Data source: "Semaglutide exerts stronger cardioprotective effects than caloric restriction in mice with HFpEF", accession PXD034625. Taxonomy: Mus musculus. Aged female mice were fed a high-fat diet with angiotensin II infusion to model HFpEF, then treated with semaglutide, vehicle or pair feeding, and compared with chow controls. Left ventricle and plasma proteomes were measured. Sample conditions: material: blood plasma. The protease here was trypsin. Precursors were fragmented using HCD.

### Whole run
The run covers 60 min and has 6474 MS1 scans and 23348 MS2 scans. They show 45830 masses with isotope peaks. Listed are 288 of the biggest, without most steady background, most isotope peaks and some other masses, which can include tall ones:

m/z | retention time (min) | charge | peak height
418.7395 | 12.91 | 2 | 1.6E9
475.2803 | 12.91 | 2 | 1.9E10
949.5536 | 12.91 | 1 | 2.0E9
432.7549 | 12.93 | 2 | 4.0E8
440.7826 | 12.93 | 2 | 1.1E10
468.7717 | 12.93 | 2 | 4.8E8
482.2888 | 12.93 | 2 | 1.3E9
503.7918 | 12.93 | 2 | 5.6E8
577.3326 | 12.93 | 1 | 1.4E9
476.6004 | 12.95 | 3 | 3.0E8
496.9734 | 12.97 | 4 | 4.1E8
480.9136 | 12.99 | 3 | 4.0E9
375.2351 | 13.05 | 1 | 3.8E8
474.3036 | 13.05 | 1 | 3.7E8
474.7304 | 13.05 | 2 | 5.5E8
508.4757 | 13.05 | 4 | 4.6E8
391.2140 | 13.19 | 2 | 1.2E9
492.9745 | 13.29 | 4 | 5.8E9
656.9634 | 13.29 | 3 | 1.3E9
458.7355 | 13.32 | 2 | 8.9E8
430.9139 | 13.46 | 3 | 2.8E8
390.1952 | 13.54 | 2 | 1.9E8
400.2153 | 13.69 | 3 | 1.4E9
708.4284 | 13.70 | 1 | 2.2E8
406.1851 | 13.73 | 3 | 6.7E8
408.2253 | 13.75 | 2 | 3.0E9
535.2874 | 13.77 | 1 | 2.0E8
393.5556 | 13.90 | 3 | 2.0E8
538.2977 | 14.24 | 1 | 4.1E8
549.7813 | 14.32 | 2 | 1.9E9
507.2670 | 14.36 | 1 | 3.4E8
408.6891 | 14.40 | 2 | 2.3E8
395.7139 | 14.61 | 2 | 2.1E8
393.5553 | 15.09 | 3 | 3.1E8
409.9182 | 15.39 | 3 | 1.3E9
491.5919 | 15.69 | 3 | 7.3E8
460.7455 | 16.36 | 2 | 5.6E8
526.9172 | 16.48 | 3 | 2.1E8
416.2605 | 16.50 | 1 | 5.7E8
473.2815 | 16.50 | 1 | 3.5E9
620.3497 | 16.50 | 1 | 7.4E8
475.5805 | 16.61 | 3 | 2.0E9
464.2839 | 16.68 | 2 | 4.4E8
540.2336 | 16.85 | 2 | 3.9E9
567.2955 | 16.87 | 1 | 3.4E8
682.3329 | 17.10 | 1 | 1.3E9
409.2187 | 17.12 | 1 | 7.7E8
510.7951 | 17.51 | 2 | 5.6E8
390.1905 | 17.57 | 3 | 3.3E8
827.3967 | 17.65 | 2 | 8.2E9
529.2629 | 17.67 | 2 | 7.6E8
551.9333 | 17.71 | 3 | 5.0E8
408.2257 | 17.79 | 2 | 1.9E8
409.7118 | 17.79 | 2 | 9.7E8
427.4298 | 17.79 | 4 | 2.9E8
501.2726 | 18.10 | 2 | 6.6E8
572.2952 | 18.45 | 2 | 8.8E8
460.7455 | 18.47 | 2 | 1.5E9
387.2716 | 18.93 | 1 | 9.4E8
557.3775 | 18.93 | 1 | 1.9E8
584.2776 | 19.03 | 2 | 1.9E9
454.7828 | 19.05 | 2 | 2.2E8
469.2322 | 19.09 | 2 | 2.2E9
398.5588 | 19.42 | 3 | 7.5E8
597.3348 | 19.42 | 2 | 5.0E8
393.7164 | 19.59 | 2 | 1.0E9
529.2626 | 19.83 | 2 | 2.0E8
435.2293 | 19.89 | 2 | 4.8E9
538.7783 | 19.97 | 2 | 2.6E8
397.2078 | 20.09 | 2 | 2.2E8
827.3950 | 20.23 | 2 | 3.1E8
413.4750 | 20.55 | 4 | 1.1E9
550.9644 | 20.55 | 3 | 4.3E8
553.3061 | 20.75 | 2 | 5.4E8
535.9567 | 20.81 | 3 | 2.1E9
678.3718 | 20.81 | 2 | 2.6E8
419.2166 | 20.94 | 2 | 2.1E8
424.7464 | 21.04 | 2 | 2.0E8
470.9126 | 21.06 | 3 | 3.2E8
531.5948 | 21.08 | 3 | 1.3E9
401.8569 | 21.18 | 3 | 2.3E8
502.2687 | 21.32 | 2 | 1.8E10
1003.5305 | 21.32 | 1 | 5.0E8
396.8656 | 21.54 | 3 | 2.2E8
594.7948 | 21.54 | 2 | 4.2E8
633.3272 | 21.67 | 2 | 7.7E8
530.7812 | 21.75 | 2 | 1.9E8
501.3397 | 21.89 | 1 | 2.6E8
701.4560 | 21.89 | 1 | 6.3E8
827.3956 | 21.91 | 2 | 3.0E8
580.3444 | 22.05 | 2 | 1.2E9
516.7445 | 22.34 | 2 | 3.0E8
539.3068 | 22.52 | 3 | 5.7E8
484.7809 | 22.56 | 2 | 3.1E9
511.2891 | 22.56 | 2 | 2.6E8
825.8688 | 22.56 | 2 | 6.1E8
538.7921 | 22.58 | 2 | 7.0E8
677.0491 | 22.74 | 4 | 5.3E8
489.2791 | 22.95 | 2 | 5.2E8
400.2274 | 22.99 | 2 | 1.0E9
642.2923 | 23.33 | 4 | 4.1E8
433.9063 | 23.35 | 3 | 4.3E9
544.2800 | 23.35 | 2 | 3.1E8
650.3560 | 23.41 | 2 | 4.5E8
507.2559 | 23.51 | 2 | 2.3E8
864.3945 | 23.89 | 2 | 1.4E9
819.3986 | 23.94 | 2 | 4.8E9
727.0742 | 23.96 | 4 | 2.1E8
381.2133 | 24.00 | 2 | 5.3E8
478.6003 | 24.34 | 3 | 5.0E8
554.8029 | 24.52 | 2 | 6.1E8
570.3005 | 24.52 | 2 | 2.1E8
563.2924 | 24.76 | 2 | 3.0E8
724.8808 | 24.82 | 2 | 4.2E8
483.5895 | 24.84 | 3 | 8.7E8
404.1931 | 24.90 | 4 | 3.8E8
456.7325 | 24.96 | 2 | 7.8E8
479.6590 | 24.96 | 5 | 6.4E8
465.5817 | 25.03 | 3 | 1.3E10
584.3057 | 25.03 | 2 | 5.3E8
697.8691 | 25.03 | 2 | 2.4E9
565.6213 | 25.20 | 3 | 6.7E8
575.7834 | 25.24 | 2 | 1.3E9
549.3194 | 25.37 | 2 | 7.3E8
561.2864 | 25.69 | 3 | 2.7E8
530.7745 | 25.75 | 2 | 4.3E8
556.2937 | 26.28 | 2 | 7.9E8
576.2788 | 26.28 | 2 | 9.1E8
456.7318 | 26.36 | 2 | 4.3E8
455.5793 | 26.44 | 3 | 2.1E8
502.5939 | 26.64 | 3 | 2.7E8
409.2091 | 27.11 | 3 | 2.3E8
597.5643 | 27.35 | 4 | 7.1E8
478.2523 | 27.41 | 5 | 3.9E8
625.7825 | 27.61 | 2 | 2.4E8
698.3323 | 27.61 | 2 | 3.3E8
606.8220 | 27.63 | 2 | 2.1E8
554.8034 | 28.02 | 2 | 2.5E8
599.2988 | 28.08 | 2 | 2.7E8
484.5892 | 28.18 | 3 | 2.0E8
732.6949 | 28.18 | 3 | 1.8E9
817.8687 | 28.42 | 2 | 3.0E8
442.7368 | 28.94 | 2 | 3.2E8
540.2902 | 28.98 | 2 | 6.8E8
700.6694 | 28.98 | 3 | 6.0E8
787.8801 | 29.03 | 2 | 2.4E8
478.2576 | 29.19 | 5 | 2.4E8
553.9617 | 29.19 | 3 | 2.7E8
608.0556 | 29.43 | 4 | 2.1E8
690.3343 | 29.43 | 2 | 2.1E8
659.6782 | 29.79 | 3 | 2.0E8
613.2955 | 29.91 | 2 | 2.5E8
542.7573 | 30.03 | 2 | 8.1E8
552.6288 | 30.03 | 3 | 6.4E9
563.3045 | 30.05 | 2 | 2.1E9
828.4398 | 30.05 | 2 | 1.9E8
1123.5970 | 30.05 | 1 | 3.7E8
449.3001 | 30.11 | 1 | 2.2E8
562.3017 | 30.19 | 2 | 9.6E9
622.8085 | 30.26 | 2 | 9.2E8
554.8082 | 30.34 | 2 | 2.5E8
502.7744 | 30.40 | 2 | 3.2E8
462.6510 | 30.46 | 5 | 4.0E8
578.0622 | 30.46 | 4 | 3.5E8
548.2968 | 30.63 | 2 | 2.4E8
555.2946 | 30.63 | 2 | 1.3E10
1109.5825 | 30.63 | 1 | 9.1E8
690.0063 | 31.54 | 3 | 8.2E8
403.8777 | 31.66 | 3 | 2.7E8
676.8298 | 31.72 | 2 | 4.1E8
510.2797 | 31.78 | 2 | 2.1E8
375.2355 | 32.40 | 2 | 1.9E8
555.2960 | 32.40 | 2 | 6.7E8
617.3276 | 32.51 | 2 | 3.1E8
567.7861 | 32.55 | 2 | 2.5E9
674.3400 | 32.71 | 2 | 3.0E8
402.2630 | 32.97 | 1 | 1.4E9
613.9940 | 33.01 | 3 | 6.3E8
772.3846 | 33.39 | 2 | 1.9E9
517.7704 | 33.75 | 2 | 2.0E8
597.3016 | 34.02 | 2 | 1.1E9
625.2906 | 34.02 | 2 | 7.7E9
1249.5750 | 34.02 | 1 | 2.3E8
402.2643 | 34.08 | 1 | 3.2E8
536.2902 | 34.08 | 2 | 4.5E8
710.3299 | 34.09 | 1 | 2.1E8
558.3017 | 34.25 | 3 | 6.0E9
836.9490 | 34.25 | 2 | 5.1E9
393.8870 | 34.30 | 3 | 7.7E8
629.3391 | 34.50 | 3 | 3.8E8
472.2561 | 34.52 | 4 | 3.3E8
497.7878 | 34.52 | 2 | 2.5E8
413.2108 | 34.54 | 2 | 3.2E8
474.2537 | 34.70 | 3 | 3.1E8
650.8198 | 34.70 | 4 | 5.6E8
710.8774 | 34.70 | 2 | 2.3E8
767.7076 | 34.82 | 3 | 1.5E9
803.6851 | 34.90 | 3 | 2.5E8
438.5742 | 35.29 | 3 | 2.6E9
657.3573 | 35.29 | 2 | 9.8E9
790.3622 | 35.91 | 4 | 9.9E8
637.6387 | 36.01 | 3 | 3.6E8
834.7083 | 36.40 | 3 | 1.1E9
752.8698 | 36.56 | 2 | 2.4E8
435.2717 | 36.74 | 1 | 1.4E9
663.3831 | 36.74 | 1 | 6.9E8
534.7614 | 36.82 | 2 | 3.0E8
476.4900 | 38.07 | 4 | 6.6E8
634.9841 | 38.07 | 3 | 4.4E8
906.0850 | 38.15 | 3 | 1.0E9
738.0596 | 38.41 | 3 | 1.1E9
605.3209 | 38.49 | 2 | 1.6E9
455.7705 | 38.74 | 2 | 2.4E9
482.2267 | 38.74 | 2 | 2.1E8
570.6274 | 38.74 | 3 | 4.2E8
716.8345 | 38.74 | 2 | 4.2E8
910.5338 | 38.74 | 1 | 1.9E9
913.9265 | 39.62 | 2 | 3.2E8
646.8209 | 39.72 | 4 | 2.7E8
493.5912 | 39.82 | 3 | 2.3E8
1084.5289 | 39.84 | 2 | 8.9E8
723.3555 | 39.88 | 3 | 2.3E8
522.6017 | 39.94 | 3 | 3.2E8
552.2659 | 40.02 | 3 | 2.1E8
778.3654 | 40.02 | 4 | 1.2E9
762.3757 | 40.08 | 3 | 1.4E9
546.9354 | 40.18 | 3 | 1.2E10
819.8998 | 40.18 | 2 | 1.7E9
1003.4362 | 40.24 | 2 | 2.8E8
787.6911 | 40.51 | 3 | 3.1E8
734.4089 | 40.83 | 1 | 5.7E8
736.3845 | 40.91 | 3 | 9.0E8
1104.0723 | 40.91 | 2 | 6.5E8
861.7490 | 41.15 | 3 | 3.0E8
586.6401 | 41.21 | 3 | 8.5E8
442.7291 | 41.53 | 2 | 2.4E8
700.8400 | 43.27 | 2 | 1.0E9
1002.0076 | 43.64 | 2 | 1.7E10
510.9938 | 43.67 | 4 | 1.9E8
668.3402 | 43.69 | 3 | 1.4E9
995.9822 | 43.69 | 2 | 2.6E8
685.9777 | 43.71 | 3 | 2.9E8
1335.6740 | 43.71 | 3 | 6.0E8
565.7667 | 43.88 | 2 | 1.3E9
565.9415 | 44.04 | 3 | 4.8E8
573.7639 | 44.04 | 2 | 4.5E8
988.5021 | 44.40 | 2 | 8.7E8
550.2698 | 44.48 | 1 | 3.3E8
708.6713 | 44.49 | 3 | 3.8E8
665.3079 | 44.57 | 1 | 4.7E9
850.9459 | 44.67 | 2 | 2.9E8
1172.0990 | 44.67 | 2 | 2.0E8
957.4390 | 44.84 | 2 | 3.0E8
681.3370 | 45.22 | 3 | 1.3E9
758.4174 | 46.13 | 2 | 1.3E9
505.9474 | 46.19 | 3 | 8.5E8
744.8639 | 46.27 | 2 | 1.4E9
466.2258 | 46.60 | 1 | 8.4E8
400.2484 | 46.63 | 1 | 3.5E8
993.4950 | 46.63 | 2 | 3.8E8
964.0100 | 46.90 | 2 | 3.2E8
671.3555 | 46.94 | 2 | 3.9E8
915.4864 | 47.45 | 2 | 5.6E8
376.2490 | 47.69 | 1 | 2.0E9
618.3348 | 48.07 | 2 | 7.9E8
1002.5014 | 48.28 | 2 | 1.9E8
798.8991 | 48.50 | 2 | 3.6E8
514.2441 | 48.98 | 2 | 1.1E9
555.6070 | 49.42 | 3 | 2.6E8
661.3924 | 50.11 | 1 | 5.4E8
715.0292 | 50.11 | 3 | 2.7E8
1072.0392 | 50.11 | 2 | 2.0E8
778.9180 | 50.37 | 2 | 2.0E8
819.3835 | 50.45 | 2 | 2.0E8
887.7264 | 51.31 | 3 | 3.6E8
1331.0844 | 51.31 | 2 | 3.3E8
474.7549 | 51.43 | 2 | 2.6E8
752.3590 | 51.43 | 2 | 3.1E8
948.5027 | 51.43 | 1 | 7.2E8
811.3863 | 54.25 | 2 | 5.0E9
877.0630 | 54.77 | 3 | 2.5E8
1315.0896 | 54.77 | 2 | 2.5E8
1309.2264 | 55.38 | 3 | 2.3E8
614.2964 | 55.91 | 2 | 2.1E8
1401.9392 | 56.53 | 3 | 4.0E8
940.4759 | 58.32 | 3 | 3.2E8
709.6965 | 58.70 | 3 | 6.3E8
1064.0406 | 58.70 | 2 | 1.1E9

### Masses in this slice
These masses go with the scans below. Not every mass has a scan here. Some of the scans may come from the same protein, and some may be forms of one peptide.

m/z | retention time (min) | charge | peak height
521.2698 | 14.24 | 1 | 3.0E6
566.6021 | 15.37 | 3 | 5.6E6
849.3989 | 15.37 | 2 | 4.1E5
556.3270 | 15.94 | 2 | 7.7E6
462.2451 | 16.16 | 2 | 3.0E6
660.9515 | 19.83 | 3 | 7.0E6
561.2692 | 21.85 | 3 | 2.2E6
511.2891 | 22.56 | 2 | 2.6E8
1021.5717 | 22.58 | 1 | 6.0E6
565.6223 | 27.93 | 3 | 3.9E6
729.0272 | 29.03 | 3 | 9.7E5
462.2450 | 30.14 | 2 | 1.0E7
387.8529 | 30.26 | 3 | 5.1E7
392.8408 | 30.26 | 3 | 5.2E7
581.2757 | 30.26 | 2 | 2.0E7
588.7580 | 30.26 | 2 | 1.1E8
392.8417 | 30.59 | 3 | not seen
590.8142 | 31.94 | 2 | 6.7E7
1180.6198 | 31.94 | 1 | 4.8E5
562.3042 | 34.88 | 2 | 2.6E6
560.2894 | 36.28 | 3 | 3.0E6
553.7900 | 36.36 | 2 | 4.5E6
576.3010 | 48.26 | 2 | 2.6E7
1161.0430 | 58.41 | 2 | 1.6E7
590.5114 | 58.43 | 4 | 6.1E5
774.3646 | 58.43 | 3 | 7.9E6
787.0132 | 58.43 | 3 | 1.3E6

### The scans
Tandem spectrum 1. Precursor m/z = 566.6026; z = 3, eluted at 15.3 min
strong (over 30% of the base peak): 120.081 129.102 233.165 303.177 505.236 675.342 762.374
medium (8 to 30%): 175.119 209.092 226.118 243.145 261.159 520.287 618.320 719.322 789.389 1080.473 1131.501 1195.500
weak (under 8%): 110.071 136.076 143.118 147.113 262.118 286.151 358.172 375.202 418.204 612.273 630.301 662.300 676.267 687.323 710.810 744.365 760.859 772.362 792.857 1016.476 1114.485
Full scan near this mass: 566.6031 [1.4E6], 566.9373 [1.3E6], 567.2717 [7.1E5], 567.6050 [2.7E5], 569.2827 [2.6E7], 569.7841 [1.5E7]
Identified fragments: 175.119 -> y1, 303.177 -> y2, 418.204 -> y3, 505.236 -> y4, 762.374 -> y7, 1195.500 -> y11, 662.300 -> y12++, 719.322 -> y13++, 792.857 -> y14++, 261.159 -> b2, 375.202 -> b3, 618.320 -> b5, 675.342 -> b6, 789.389 -> b7, 1080.473 -> b10, 286.151 -> y2-NH3, 744.365 -> y7-H2O, 1016.476 -> y10-CH4SO, 1131.501 -> y11-CH4SO, 630.301 -> y12-CH4SO++, 687.323 -> y13-CH4SO++, 710.810 -> y13-NH3++, 760.859 -> y14-CH4SO++, 358.172 -> b3-NH3, 772.362 -> b7-NH3, 233.165 -> a2, 243.145 -> int. NK, 262.118 -> int. FN, 120.081 -> immonium F
Match: LFNKN[Deamidated]GNM[Oxidation]SGISDQR
Confidence: 95%
Source protein: Heparin cofactor 2 (Serpind1, P49182)

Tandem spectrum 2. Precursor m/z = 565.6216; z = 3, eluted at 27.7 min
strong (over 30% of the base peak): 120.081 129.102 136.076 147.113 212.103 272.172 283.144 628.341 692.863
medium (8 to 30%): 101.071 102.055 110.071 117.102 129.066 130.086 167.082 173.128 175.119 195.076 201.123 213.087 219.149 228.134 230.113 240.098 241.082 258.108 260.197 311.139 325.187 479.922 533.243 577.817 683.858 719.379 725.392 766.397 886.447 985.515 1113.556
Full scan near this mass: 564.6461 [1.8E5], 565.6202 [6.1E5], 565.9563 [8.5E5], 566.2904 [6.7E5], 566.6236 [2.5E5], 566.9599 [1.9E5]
Identified fragments: 147.113 -> y1, 260.197 -> y2, 886.447 -> y7, 985.515 -> y8, 719.379 -> y12++, 479.922 -> y12+++, 258.108 -> b2, 129.102 -> y1-H2O, 130.086 -> y1-NH3, 240.098 -> b2-H2O, 241.082 -> b2-NH3, 101.071 -> a1, 230.113 -> a2, 325.187 -> int. PNL, 102.055 -> immonium E, 110.071 -> immonium H
Match: QEPNLQVDHM[Oxidation]NLLK
Confidence: 90%
Source protein: Nucleobindin-1 (Nucb1, Q02819)

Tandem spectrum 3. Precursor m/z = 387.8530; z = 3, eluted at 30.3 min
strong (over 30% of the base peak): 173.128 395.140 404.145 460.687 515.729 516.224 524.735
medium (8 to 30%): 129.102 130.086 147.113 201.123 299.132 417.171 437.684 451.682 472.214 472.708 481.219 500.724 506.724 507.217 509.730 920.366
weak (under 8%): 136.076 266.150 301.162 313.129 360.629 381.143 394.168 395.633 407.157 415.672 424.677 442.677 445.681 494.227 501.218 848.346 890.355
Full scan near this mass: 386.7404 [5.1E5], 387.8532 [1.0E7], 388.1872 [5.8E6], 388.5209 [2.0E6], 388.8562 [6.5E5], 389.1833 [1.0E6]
Identified fragments: 147.113 -> y1, 848.346 -> y7, 424.677 -> y7++, 481.219 -> y8++, 524.735 -> y9++, 201.123 -> b2, 129.102 -> y1-H2O, 130.086 -> y1-NH3, 415.672 -> y7-H2O++, 472.214 -> y8-H2O++, 472.708 -> y8-NH3++, 515.729 -> y9-H2O++, 516.224 -> y9-NH3++, 173.128 -> a2, 136.076 -> immonium Y
Match: LSISGEYNLK and a calcium ion in place of two protons (+37.947 Da), position not fixed by the fragments
Confidence: 40%
Source protein: Alpha-1-antitrypsin 1-3 (Serpina1c, Q00896) (or a close relative), if the peptide is right

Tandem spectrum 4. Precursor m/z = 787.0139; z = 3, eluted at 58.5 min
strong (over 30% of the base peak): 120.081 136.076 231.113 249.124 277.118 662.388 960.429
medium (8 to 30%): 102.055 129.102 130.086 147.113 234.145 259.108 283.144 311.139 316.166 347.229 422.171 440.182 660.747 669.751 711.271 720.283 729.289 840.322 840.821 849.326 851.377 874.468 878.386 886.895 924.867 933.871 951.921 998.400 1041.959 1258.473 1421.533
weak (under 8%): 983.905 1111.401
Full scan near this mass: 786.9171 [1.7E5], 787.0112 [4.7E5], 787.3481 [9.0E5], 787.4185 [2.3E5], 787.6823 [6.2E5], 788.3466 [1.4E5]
Identified fragments: 147.113 -> y1, 234.145 -> y2, 347.229 -> y3, 662.388 -> y6, 874.468 -> y8, 851.377 -> y15++, 886.895 -> y16++, 960.429 -> y17++, 1041.959 -> y18++, 277.118 -> b2, 440.182 -> b3, 129.102 -> y1-H2O, 130.086 -> y1-NH3, 878.386 -> y16-NH3++, 951.921 -> y17-NH3++, 259.108 -> b2-H2O, 422.171 -> b3-H2O, 102.055 -> a1, 249.124 -> a2, 283.144 -> int. FY-CO, 311.139 -> int. FY, 316.166 -> int. PAF, 120.081 -> immonium F, 136.076 -> immonium Y
Match: EFYFAEAQEANFPDPAFISK with a calcium ion in place of two protons (+37.947 Da); the site is not settled
Confidence: 40%
Source protein: Heparin cofactor 2 (Serpind1, P49182), if the peptide is right

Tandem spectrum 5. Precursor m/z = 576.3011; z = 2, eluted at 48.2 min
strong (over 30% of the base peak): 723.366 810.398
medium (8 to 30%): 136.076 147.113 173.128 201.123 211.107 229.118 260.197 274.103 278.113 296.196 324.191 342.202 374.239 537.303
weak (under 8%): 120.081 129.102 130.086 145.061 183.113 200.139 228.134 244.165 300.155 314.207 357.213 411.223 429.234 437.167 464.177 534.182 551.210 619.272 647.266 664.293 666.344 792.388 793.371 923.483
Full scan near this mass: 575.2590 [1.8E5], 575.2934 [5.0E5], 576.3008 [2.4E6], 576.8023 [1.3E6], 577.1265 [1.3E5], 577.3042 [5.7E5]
Identified fragments: 147.113 -> y1, 260.197 -> y2, 374.239 -> y3, 537.303 -> y4, 666.344 -> y5, 723.366 -> y6, 810.398 -> y7, 923.483 -> y8, 229.118 -> b2, 342.202 -> b3, 429.234 -> b4, 129.102 -> y1-H2O, 130.086 -> y1-NH3, 357.213 -> y3-NH3, 792.388 -> y7-H2O, 793.371 -> y7-NH3, 211.107 -> b2-H2O, 324.191 -> b3-H2O, 411.223 -> b4-H2O, 201.123 -> a2, 314.207 -> a3, 145.061 -> int. SG, 200.139 -> int. NL-CO, 228.134 -> int. NL, 274.103 -> int. SGE, 278.113 -> int. YN, 437.167 -> int. SGEY, 464.177 -> int. GEYN, 136.076 -> immonium Y
Match: [Formyl]-LSISGEYNLK
Confidence: 65%
Other possibilities: LS[Formyl]ISGEYNLK (20%)
Source protein: Alpha-1-antitrypsin 1-3 (Serpina1c, Q00896) (or a close relative)

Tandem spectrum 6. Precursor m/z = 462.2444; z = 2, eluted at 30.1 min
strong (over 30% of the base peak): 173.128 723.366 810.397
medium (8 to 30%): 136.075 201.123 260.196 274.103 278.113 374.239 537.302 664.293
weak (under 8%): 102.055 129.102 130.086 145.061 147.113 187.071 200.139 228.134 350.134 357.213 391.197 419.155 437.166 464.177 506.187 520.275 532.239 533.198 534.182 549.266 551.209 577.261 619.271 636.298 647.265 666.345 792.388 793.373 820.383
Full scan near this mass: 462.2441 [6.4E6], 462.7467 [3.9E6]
Identified fragments: 147.113 -> y1, 260.196 -> y2, 374.239 -> y3, 537.302 -> y4, 666.345 -> y5, 723.366 -> y6, 810.397 -> y7, 201.123 -> b2, 664.293 -> b6, 129.102 -> y1-H2O, 130.086 -> y1-NH3, 357.213 -> y3-NH3, 520.275 -> y4-NH3, 792.388 -> y7-H2O, 793.373 -> y7-NH3, 532.239 -> b5-H2O, 647.265 -> b6-NH3, 173.128 -> a2, 636.298 -> a6, 145.061 -> int. SG, 187.071 -> int. GE, 200.139 -> int. NL-CO, 228.134 -> int. NL, 274.103 -> int. SGE, 278.113 -> int. YN, 350.134 -> int. GEY, 391.197 -> int. YNL, 437.166 -> int. SGEY, 464.177 -> int. GEYN, 102.055 -> immonium E, 136.075 -> immonium Y
Match: ISGEYNLK
Confidence: 99%
Source protein: Alpha-1-antitrypsin 1-3 (Serpina1c, Q00896) (or a close relative)

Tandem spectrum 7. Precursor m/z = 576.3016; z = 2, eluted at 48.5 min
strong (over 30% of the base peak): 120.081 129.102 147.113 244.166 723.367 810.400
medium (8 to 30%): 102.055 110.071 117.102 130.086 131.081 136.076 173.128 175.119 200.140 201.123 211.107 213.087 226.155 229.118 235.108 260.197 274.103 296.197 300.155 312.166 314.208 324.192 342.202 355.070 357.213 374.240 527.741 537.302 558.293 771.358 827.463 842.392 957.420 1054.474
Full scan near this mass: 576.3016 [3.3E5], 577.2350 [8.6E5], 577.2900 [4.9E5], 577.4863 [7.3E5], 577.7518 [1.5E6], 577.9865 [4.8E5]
Against scan 6, the neutral mass is about 228.11 Da heavier. Shared peaks include that scan's y1, y2, y3, y4, y6 and y7.
Identified fragments: 147.113 -> y1, 260.197 -> y2, 374.240 -> y3, 537.302 -> y4, 723.367 -> y6, 810.400 -> y7, 229.118 -> b2, 342.202 -> b3, 129.102 -> y1-H2O, 130.086 -> y1-NH3, 357.213 -> y3-NH3, 211.107 -> b2-H2O, 324.192 -> b3-H2O, 201.123 -> a2, 314.208 -> a3, 274.103 -> int. SGE, 102.055 -> immonium E, 136.076 -> immonium Y
Match: [Formyl]-LSISGEYNLK
Confidence: 75%
Other possibilities: LS[Formyl]ISGEYNLK (10%)
Source protein: Alpha-1-antitrypsin 1-3 (Serpina1c, Q00896) (or a close relative)

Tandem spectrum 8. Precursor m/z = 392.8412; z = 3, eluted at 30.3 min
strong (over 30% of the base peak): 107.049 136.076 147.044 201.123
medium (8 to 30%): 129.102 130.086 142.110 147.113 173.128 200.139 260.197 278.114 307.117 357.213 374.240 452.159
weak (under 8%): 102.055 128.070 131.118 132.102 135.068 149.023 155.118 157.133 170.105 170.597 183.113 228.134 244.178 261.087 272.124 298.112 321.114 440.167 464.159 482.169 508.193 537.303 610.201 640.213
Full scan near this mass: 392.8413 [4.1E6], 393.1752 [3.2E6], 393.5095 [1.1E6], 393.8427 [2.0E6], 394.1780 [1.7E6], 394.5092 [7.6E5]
Compared with scan 6, the neutral mass is about 253.03 Da heavier. Recurring here: scan 6's b2, y1, y2, y3 and y4.
Identified fragments: 147.113 -> y1, 260.197 -> y2, 374.240 -> y3, 537.303 -> y4, 201.123 -> b2, 640.213 -> b6, 129.102 -> y1-H2O, 130.086 -> y1-NH3, 357.213 -> y3-NH3, 183.113 -> b2-H2O, 173.128 -> a2, 200.139 -> int. NL-CO, 228.134 -> int. NL, 278.114 -> int. YN, 136.076 -> immonium Y
Match: LSISGEYNLK and an iron(III) ion in place of three protons (+52.911 Da), position not fixed by the fragments
Confidence: 90%
Source protein: Alpha-1-antitrypsin 1-3 (Serpina1c, Q00896) (or a close relative)

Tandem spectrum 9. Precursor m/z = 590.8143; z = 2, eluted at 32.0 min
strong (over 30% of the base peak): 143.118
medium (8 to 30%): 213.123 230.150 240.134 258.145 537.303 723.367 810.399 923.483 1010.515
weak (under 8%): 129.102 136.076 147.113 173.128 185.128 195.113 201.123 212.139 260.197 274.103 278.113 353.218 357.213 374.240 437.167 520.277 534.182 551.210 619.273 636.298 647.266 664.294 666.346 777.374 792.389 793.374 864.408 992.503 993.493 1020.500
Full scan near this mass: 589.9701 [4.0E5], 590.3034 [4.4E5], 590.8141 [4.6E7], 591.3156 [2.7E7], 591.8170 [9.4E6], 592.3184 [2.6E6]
Relative to scan 8, the neutral mass is about 4.11 Da heavier. The peaks in common include scan 8's y1, y2, y3 and y4.
Identified fragments: 147.113 -> y1, 260.197 -> y2, 374.240 -> y3, 537.303 -> y4, 666.346 -> y5, 723.367 -> y6, 810.399 -> y7, 923.483 -> y8, 1010.515 -> y9, 258.145 -> b2, 129.102 -> y1-H2O, 357.213 -> y3-NH3, 520.277 -> y4-NH3, 792.389 -> y7-H2O, 793.374 -> y7-NH3, 992.503 -> y9-H2O, 993.493 -> y9-NH3, 240.134 -> b2-H2O, 353.218 -> b3-H2O, 143.118 -> a1, 230.150 -> a2, 173.128 -> int. SI-CO, 201.123 -> int. SI, 274.103 -> int. SGE, 278.113 -> int. YN, 437.167 -> int. SGEY, 136.076 -> immonium Y
Match: [Carbamidomethyl]-LSISGEYNLK
Confidence: 85%
Source protein: Alpha-1-antitrypsin 1-3 (Serpina1c, Q00896) (or a close relative)

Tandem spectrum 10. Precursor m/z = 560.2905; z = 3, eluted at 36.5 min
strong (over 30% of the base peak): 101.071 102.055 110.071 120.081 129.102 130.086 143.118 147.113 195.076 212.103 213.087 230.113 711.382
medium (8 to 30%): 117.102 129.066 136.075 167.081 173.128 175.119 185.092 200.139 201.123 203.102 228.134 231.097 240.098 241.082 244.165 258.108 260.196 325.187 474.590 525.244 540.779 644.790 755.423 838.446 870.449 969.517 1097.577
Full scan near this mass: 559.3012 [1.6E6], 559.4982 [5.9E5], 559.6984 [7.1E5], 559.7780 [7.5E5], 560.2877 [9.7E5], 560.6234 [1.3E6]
Compared with scan 2, this peptide measures about 15.99 Da lighter. Recurring here: scan 2's b2, y1 and y2. Moved by the same mass, divided by the ion's charge: that scan's y7 to 870.449, y8 to 969.517, y12++ to 711.382, y12+++ to 474.590.
Identified fragments: 147.113 -> y1, 260.196 -> y2, 244.165 -> y4++, 755.423 -> y6, 870.449 -> y7, 969.517 -> y8, 1097.577 -> y9, 711.382 -> y12++, 474.590 -> y12+++, 258.108 -> b2, 129.102 -> y1-H2O, 130.086 -> y1-NH3, 540.779 -> y9-NH3++, 240.098 -> b2-H2O, 241.082 -> b2-NH3, 644.790 -> b11-H2O++, 101.071 -> a1, 230.113 -> a2, 200.139 -> int. NL-CO, 212.103 -> int. PN, 228.134 -> int. NL, 325.187 -> int. PNL, 102.055 -> immonium E, 110.071 -> immonium H
Match: QEPNLQVDHMNLLK
Confidence: 99%
Source protein: Nucleobindin-1 (Nucb1, Q02819)

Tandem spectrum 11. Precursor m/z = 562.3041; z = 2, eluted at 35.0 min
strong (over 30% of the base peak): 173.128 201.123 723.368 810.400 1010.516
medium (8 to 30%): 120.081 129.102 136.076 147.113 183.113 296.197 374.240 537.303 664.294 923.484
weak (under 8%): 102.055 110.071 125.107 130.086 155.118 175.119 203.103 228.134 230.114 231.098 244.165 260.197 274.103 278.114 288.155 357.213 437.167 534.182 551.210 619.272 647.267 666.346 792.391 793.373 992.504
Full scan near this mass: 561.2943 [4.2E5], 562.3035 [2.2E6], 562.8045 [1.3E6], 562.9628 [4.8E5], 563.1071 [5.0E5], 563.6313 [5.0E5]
Relative to scan 9, this peptide measures about 57.02 Da lighter. The peaks in common include that scan's y2, y3, y4, y5, y6, y7, y8 and y9. Shifted by that mass: scan 9's b2 to 201.123.
Identified fragments: 147.113 -> y1, 260.197 -> y2, 374.240 -> y3, 537.303 -> y4, 666.346 -> y5, 723.368 -> y6, 810.400 -> y7, 923.484 -> y8, 1010.516 -> y9, 201.123 -> b2, 129.102 -> y1-H2O, 130.086 -> y1-NH3, 357.213 -> y3-NH3, 792.391 -> y7-H2O, 793.373 -> y7-NH3, 992.504 -> y9-H2O, 183.113 -> b2-H2O, 296.197 -> b3-H2O, 173.128 -> a2, 228.134 -> int. NL, 274.103 -> int. SGE, 278.114 -> int. YN, 288.155 -> int. SIS, 437.167 -> int. SGEY, 102.055 -> immonium E, 136.076 -> immonium Y
Match: LSISGEYNLK
Confidence: 99%
Source protein: Alpha-1-antitrypsin 1-3 (Serpina1c, Q00896) (or a close relative)

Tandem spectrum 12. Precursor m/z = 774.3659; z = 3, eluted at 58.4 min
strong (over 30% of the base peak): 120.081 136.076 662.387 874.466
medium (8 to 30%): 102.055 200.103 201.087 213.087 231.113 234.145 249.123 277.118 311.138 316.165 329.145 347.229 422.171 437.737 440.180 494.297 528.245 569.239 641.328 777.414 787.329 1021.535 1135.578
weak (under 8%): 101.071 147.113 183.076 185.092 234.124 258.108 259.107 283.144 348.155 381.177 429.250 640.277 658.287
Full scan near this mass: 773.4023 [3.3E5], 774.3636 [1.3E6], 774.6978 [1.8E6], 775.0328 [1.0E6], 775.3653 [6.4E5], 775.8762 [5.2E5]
Identified fragments: 147.113 -> y1, 234.145 -> y2, 347.229 -> y3, 494.297 -> y4, 662.387 -> y6, 777.414 -> y7, 874.466 -> y8, 437.737 -> y8++, 1021.535 -> y9, 1135.578 -> y10, 277.118 -> b2, 440.180 -> b3, 658.287 -> b5, 787.329 -> b6, 259.107 -> b2-H2O, 422.171 -> b3-H2O, 569.239 -> b4-H2O, 640.277 -> b5-H2O, 102.055 -> a1, 249.123 -> a2, 183.076 -> int. AE-H2O, 185.092 -> int. PD-CO, 200.103 -> int. AQ, 201.087 -> int. AE, 213.087 -> int. PD, 258.108 -> int. QE, 283.144 -> int. FY-CO, 311.138 -> int. FY, 316.165 -> int. PAF, 329.145 -> int. EAQ, 348.155 -> int. FAE, 381.177 -> int. PDPA, 429.250 -> int. PAFI, 528.245 -> int. PDPAF, 641.328 -> int. PDPAFI, 101.071 -> immonium Q, 120.081 -> immonium F, 136.076 -> immonium Y
Match: EFYFAEAQEANFPDPAFISK
Confidence: 99%
Source protein: Heparin cofactor 2 (Serpind1, P49182)

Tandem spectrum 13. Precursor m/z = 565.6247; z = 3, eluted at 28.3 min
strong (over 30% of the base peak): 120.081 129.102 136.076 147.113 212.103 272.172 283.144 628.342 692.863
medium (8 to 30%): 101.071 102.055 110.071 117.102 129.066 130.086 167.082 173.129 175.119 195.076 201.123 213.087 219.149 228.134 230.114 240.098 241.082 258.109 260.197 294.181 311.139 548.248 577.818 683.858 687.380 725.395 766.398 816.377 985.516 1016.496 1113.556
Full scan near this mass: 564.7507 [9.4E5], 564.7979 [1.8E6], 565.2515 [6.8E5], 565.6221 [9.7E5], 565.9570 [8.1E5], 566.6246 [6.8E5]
Identified fragments: 175.119 -> y1, 272.172 -> y2, 628.342 -> y6, 725.395 -> y7, 577.818 -> y11++, 692.863 -> y13++, 766.398 -> y14++, 311.139 -> b2, 683.858 -> y13-H2O++, 283.144 -> a2, 228.134 -> int. GLG, 102.055 -> immonium E, 120.081 -> immonium F, 136.076 -> immonium Y
Match: YFETSVSRPGLGEPR
Confidence: 90%
Source protein: H-2 class I histocompatibility antigen, Q10 alpha chain (H2-Q10, P01898)

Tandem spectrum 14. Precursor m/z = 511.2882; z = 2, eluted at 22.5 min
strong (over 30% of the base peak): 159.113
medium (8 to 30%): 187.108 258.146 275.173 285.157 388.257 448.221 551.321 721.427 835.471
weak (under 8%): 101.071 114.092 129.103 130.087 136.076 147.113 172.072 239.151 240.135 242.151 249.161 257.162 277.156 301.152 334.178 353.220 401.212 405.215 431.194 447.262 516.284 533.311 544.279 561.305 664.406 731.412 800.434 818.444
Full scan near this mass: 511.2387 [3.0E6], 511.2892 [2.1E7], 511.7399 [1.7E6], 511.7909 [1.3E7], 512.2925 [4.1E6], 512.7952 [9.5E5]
Identified fragments: 147.113 -> y1, 275.173 -> y2, 388.257 -> y3, 551.321 -> y4, 664.406 -> y5, 721.427 -> y6, 835.471 -> y7, 187.108 -> b2, 301.152 -> b3, 129.103 -> y1-H2O, 130.087 -> y1-NH3, 257.162 -> y2-H2O, 258.146 -> y2-NH3, 533.311 -> y4-H2O, 818.444 -> y7-NH3, 159.113 -> a2, 172.072 -> int. NG, 242.151 -> int. IQ, 249.161 -> int. LY-CO, 277.156 -> int. LY, 285.157 -> int. NGL, 334.178 -> int. GLY, 405.215 -> int. YIQ, 447.262 -> int. GLYI, 448.221 -> int. NGLY, 101.071 -> immonium Q, 136.076 -> immonium Y
Match: SVNGLYIQK
Confidence: 99%
Source protein: Heparin cofactor 2 (Serpind1, P49182)

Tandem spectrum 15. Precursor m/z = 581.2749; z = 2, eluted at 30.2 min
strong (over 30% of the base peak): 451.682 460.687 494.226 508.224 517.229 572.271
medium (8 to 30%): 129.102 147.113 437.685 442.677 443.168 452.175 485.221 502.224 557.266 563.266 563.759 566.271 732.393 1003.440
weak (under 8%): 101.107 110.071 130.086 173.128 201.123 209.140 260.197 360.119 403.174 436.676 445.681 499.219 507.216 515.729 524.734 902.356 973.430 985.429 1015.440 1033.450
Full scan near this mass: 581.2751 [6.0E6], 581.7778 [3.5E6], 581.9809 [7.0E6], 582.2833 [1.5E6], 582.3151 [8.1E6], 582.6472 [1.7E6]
Identified fragments: 147.113 -> y1, 260.197 -> y2, 524.734 -> y9++, 201.123 -> b2, 902.356 -> b8, 1015.440 -> b9, 129.102 -> y1-H2O, 130.086 -> y1-NH3, 515.729 -> y9-H2O++, 173.128 -> a2, 572.271 -> parent-H2O++, 101.107 -> immonium K
Match: LSISGEYNLK + a calcium ion in place of two protons (+37.947 Da) (site open)
Confidence: 40%
Source protein: Alpha-1-antitrypsin 1-3 (Serpina1c, Q00896) (or a close relative), if the peptide is right

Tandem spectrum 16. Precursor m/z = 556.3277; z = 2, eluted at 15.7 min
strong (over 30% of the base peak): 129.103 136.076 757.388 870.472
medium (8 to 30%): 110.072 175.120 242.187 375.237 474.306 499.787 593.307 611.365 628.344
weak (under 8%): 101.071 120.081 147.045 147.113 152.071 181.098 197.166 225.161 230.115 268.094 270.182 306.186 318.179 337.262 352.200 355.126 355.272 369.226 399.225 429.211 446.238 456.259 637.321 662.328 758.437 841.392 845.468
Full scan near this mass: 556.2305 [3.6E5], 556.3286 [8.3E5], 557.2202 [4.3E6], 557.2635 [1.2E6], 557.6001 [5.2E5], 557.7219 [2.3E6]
Identified fragments: 175.120 -> y1, 369.226 -> y3, 456.259 -> y4, 628.344 -> y6, 757.388 -> y7, 870.472 -> y8, 499.787 -> y9++, 242.187 -> b2, 355.272 -> b3, 352.200 -> y3-NH3, 225.161 -> b2-NH3, 337.262 -> b3-H2O
Match: LKLEATSPPR
Confidence: 99%
Source protein: Phospholipid transfer protein (Pltp, P55065)

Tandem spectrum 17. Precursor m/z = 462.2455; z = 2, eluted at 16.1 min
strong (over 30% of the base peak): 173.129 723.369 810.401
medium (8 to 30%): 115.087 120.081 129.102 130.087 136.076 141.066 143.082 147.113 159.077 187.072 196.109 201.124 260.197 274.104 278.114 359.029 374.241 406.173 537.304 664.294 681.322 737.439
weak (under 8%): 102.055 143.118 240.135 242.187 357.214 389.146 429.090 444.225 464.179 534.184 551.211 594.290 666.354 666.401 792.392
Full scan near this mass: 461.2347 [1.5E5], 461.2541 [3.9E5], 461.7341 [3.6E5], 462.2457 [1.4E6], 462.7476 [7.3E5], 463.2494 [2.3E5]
The same precursor as scan 6, but 14 min earlier. The peaks in common include scan 6's b2, b6, y1, y2, y3, y4, y6 and y7.
Identified fragments: 147.113 -> y1, 260.197 -> y2, 374.241 -> y3, 537.304 -> y4, 723.369 -> y6, 810.401 -> y7, 201.124 -> b2, 664.294 -> b6, 129.102 -> y1-H2O, 130.087 -> y1-NH3, 242.187 -> y2-H2O, 357.214 -> y3-NH3, 792.392 -> y7-H2O, 240.135 -> b3-H2O, 173.129 -> a2, 159.077 -> int. GE-CO, 187.072 -> int. GE, 274.104 -> int. SGE, 278.114 -> int. YN, 464.179 -> int. GEYN, 102.055 -> immonium E, 136.076 -> immonium Y
Match: ISGEYNLK
Confidence: 99%
Source protein: Alpha-1-antitrypsin 1-3 (Serpina1c, Q00896) (or a close relative)

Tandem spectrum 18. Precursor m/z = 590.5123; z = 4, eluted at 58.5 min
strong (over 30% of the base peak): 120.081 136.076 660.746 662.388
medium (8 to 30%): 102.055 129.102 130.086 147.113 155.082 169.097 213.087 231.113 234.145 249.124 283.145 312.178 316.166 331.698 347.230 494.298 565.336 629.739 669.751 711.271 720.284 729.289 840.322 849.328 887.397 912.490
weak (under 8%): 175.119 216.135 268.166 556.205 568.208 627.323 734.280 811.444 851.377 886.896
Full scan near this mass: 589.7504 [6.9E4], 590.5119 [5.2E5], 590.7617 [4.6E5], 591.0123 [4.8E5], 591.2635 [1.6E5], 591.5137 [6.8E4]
Identified fragments: 147.113 -> y1, 234.145 -> y2, 347.230 -> y3, 494.298 -> y4, 565.336 -> y5, 662.388 -> y6, 331.698 -> y6++, 851.377 -> y15++, 886.896 -> y16++, 129.102 -> y1-H2O, 130.086 -> y1-NH3, 216.135 -> y2-H2O, 102.055 -> a1, 249.124 -> a2, 169.097 -> int. PA, 213.087 -> int. PD, 316.166 -> int. PAF, 120.081 -> immonium F, 136.076 -> immonium Y, 887.397 -> y16++ iso1
Match: EFYFAEAQEANFPDPAFISK with a calcium ion in place of two protons (+37.947 Da) (unlocalised)
Confidence: 40%
Source protein: Heparin cofactor 2 (Serpind1, P49182), if the peptide is right

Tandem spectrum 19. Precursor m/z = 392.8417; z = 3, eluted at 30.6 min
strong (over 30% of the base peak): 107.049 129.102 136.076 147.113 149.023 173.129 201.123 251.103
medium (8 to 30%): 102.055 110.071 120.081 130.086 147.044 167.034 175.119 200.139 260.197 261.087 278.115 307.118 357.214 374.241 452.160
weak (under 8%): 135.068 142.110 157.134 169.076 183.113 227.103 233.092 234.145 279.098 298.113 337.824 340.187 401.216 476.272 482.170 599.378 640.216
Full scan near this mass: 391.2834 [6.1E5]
The same precursor as scan 8 and at about the same time. Shared peaks include scan 8's b2, b6, y1, y2 and y3.
Identified fragments: 147.113 -> y1, 260.197 -> y2, 374.241 -> y3, 201.123 -> b2, 640.216 -> b6, 129.102 -> y1-H2O, 130.086 -> y1-NH3, 357.214 -> y3-NH3, 183.113 -> b2-H2O, 173.129 -> a2, 136.076 -> immonium Y
Match: LSISGEYNLK, carrying an iron(III) ion in place of three protons (+52.911 Da) at an undetermined site
Confidence: 90%
Source protein: Alpha-1-antitrypsin 1-3 (Serpina1c, Q00896) (or a close relative)

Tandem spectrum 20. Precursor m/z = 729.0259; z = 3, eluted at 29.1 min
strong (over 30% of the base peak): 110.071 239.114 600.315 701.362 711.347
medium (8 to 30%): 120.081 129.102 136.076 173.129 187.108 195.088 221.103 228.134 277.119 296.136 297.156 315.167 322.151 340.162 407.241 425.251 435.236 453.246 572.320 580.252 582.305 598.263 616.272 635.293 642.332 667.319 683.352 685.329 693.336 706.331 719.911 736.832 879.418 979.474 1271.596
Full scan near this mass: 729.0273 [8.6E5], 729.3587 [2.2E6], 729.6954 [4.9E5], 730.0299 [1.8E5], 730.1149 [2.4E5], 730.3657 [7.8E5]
Identified fragments: 322.151 -> y2, 635.293 -> y5, 706.331 -> y6, 736.832 -> y13++, 879.418 -> y16++, 979.474 -> y18++, 228.134 -> b3, 315.167 -> b4, 642.332 -> y6-CH4SO, 1271.596 -> y12-CH4SO, 297.156 -> b4-H2O, 110.071 -> immonium H
Match: AGVSISVVHGNLSEEAANQM[Oxidation]R
Confidence: 90%
Source protein: Oxygen-dependent coproporphyrinogen-III oxidase, mitochondrial (Cpox, P36552)

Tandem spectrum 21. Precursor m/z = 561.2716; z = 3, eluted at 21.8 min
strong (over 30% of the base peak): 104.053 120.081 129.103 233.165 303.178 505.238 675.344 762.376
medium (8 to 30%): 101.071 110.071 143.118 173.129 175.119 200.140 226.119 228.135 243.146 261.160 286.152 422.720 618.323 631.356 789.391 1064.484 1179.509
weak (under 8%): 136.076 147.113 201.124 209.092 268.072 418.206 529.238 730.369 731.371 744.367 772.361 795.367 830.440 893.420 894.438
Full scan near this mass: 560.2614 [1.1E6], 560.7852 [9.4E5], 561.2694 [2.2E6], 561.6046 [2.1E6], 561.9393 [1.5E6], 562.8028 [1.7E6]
Compared with scan 1, this peptide measures about 15.99 Da lighter. The peaks in common include that scan's b5, b6, b7, y1, y2, y3, y4 and y7. Shifted by that mass: scan 1's b10 to 1064.484, y11 to 1179.509.
Identified fragments: 175.119 -> y1, 303.178 -> y2, 418.206 -> y3, 505.238 -> y4, 762.376 -> y7, 893.420 -> y8, 1179.509 -> y11, 261.160 -> b2, 618.323 -> b5, 675.344 -> b6, 789.391 -> b7, 1064.484 -> b10, 286.152 -> y2-NH3, 744.367 -> y7-H2O, 772.361 -> b7-NH3, 233.165 -> a2, 173.129 -> int. IS-CO, 201.124 -> int. IS, 243.146 -> int. NK, 101.071 -> immonium Q, 104.053 -> immonium M, 120.081 -> immonium F
Match: LFNKN[Deamidated]GNMSGISDQR
Confidence: 90%
Source protein: Heparin cofactor 2 (Serpind1, P49182)

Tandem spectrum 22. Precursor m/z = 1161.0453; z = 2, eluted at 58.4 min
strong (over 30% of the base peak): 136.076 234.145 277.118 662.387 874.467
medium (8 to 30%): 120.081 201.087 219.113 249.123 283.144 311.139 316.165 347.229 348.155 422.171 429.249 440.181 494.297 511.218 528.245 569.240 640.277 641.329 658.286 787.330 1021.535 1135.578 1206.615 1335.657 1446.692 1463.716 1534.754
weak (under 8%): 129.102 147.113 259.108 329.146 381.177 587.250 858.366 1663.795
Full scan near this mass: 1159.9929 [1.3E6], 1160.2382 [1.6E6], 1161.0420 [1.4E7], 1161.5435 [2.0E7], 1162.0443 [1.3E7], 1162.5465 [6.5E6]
The same neutral mass as scan 12, in a different charge state and at about the same time. Shared peaks include scan 12's y1, y2, y3, y4, y6, y8, y9 and y10.
Identified fragments: 147.113 -> y1, 234.145 -> y2, 347.229 -> y3, 494.297 -> y4, 662.387 -> y6, 874.467 -> y8, 1021.535 -> y9, 1135.578 -> y10, 1206.615 -> y11, 1335.657 -> y12, 1463.716 -> y13, 1534.754 -> y14, 1663.795 -> y15, 277.118 -> b2, 440.181 -> b3, 587.250 -> b4, 658.286 -> b5, 787.330 -> b6, 858.366 -> b7, 129.102 -> y1-H2O, 1446.692 -> y13-NH3, 259.108 -> b2-H2O, 422.171 -> b3-H2O, 569.240 -> b4-H2O, 640.277 -> b5-H2O, 249.123 -> a2, 201.087 -> int. AE, 219.113 -> int. FA, 283.144 -> int. FY-CO, 311.139 -> int. FY, 316.165 -> int. PAF, 329.146 -> int. EAQ, 348.155 -> int. FAE, 381.177 -> int. PDPA, 429.249 -> int. PAFI, 511.218 -> int. YFAE, 528.245 -> int. PDPAF, 641.329 -> int. PDPAFI, 120.081 -> immonium F, 136.076 -> immonium Y
Match: EFYFAEAQEANFPDPAFISK
Confidence: 99%
Source protein: Heparin cofactor 2 (Serpind1, P49182)

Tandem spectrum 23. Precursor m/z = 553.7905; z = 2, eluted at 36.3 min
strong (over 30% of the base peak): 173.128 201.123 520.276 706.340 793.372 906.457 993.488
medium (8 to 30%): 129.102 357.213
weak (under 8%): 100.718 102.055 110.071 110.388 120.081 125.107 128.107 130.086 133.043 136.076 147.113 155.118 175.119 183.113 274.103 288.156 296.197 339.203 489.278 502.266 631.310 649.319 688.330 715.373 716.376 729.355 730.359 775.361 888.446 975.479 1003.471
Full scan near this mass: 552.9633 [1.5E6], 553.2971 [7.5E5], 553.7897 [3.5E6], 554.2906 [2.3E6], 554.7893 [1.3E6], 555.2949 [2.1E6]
Relative to scan 11, this peptide measures about 17.03 Da lighter. Recurring here: scan 11's b2 and y1. Moved by the same mass: scan 11's y3 to 357.213, y4 to 520.276, y5 to 649.319, y6 to 706.340, y7 to 793.372.
Identified fragments: 147.113 -> y1, 357.213 -> y3, 520.276 -> y4, 649.319 -> y5, 706.340 -> y6, 793.372 -> y7, 906.457 -> y8, 993.488 -> y9, 201.123 -> b2, 129.102 -> y1-H2O, 130.086 -> y1-NH3, 339.203 -> y3-H2O, 502.266 -> y4-H2O, 631.310 -> y5-H2O, 688.330 -> y6-H2O, 775.361 -> y7-H2O, 888.446 -> y8-H2O, 975.479 -> y9-H2O, 183.113 -> b2-H2O, 296.197 -> b3-H2O, 173.128 -> a2, 274.103 -> int. SGE, 288.156 -> int. SIS, 102.055 -> immonium E, 136.076 -> immonium Y
Match: LSISGEYN[Ammonia-loss]LK
Confidence: 75%
Source protein: Alpha-1-antitrypsin 1-3 (Serpina1c, Q00896) (or a close relative), if the peptide is right

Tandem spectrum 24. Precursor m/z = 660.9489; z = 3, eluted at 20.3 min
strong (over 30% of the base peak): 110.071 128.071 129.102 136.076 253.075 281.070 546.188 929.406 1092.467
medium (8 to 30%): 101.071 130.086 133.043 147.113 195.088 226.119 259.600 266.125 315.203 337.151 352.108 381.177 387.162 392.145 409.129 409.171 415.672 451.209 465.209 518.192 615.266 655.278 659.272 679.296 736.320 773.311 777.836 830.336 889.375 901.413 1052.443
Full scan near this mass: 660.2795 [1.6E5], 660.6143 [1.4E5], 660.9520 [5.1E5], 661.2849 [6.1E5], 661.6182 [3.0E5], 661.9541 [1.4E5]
Identified fragments: none made
Match: none found

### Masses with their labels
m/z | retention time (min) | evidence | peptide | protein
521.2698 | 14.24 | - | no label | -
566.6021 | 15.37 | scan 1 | LFNKN[Deamidated]GNM[Oxidation]SGISDQR | Serpind1
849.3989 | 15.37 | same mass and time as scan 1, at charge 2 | LFNKN[Deamidated]GNM[Oxidation]SGISDQR | Serpind1
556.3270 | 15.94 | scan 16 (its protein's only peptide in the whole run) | LKLEATSPPR | Pltp (rests on one peptide)
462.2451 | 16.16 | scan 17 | ISGEYNLK | Serpina1c (or a close relative)
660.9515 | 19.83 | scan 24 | no label | -
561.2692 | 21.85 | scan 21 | LFNKN[Deamidated]GNMSGISDQR | Serpind1
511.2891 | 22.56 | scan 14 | SVNGLYIQK | Serpind1
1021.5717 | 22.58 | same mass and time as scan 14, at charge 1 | SVNGLYIQK | Serpind1
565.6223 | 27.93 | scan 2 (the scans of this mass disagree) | QEPNLQVDHM[Oxidation]NLLK | Nucb1
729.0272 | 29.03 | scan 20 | AGVSISVVHGNLSEEAANQM[Oxidation]R | Cpox
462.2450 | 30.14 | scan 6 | ISGEYNLK | Serpina1c (or a close relative)
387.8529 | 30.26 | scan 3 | LSISGEYNLK with a calcium ion in place of two protons (+37.947 Da) (unlocalised) (only a guess) | Serpina1c (or a close relative), if the peptide is right
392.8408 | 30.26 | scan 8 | LSISGEYNLK with an iron(III) ion in place of three protons (+52.911 Da); the site is not settled | Serpina1c (or a close relative)
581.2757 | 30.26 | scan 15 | LSISGEYNLK plus a calcium ion in place of two protons (+37.947 Da), site not determined (only a guess) | Serpina1c (or a close relative), if the peptide is right
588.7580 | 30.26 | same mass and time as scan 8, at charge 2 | LSISGEYNLK, carrying an iron(III) ion in place of three protons (+52.911 Da) at an undetermined site | Serpina1c (or a close relative)
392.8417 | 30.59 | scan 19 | LSISGEYNLK with an iron(III) ion in place of three protons (+52.911 Da); the site is not settled | Serpina1c (or a close relative)
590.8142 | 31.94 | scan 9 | [Carbamidomethyl]-LSISGEYNLK | Serpina1c (or a close relative)
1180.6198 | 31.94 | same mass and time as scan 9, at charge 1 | [Carbamidomethyl]-LSISGEYNLK | Serpina1c (or a close relative)
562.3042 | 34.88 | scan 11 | LSISGEYNLK | Serpina1c (or a close relative)
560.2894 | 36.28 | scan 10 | QEPNLQVDHMNLLK | Nucb1
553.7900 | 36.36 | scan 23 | LSISGEYN[Ammonia-loss]LK (uncertain) | Serpina1c (or a close relative), if the peptide is right
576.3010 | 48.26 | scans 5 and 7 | [Formyl]-LSISGEYNLK (site uncertain) | Serpina1c (or a close relative)
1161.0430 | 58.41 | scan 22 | EFYFAEAQEANFPDPAFISK | Serpind1
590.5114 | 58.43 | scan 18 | EFYFAEAQEANFPDPAFISK + a calcium ion in place of two protons (+37.947 Da) (site open) (only a guess) | Serpind1, if the peptide is right
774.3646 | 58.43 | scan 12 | EFYFAEAQEANFPDPAFISK | Serpind1
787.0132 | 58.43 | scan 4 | EFYFAEAQEANFPDPAFISK plus a calcium ion in place of two protons (+37.947 Da), site not determined (only a guess) | Serpind1, if the peptide is right

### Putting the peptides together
- Scans 1, 12, 14, 21 and 22: 3 peptides of Heparin cofactor 2 (Serpind1, P49182). These scans cover residues 199-207, 221-240 and 396-410 of its 478 residues. Scans 4 and 18 may belong here too.
- Scans 5, 6, 7, 8, 9, 11, 17 and 19: 2 peptides of Alpha-1-antitrypsin 1-3 (Serpina1c, Q00896). These scans cover residues 309-318 of its 412 residues. Each could also come from a close relative. Scans 3, 15 and 23 may belong here too.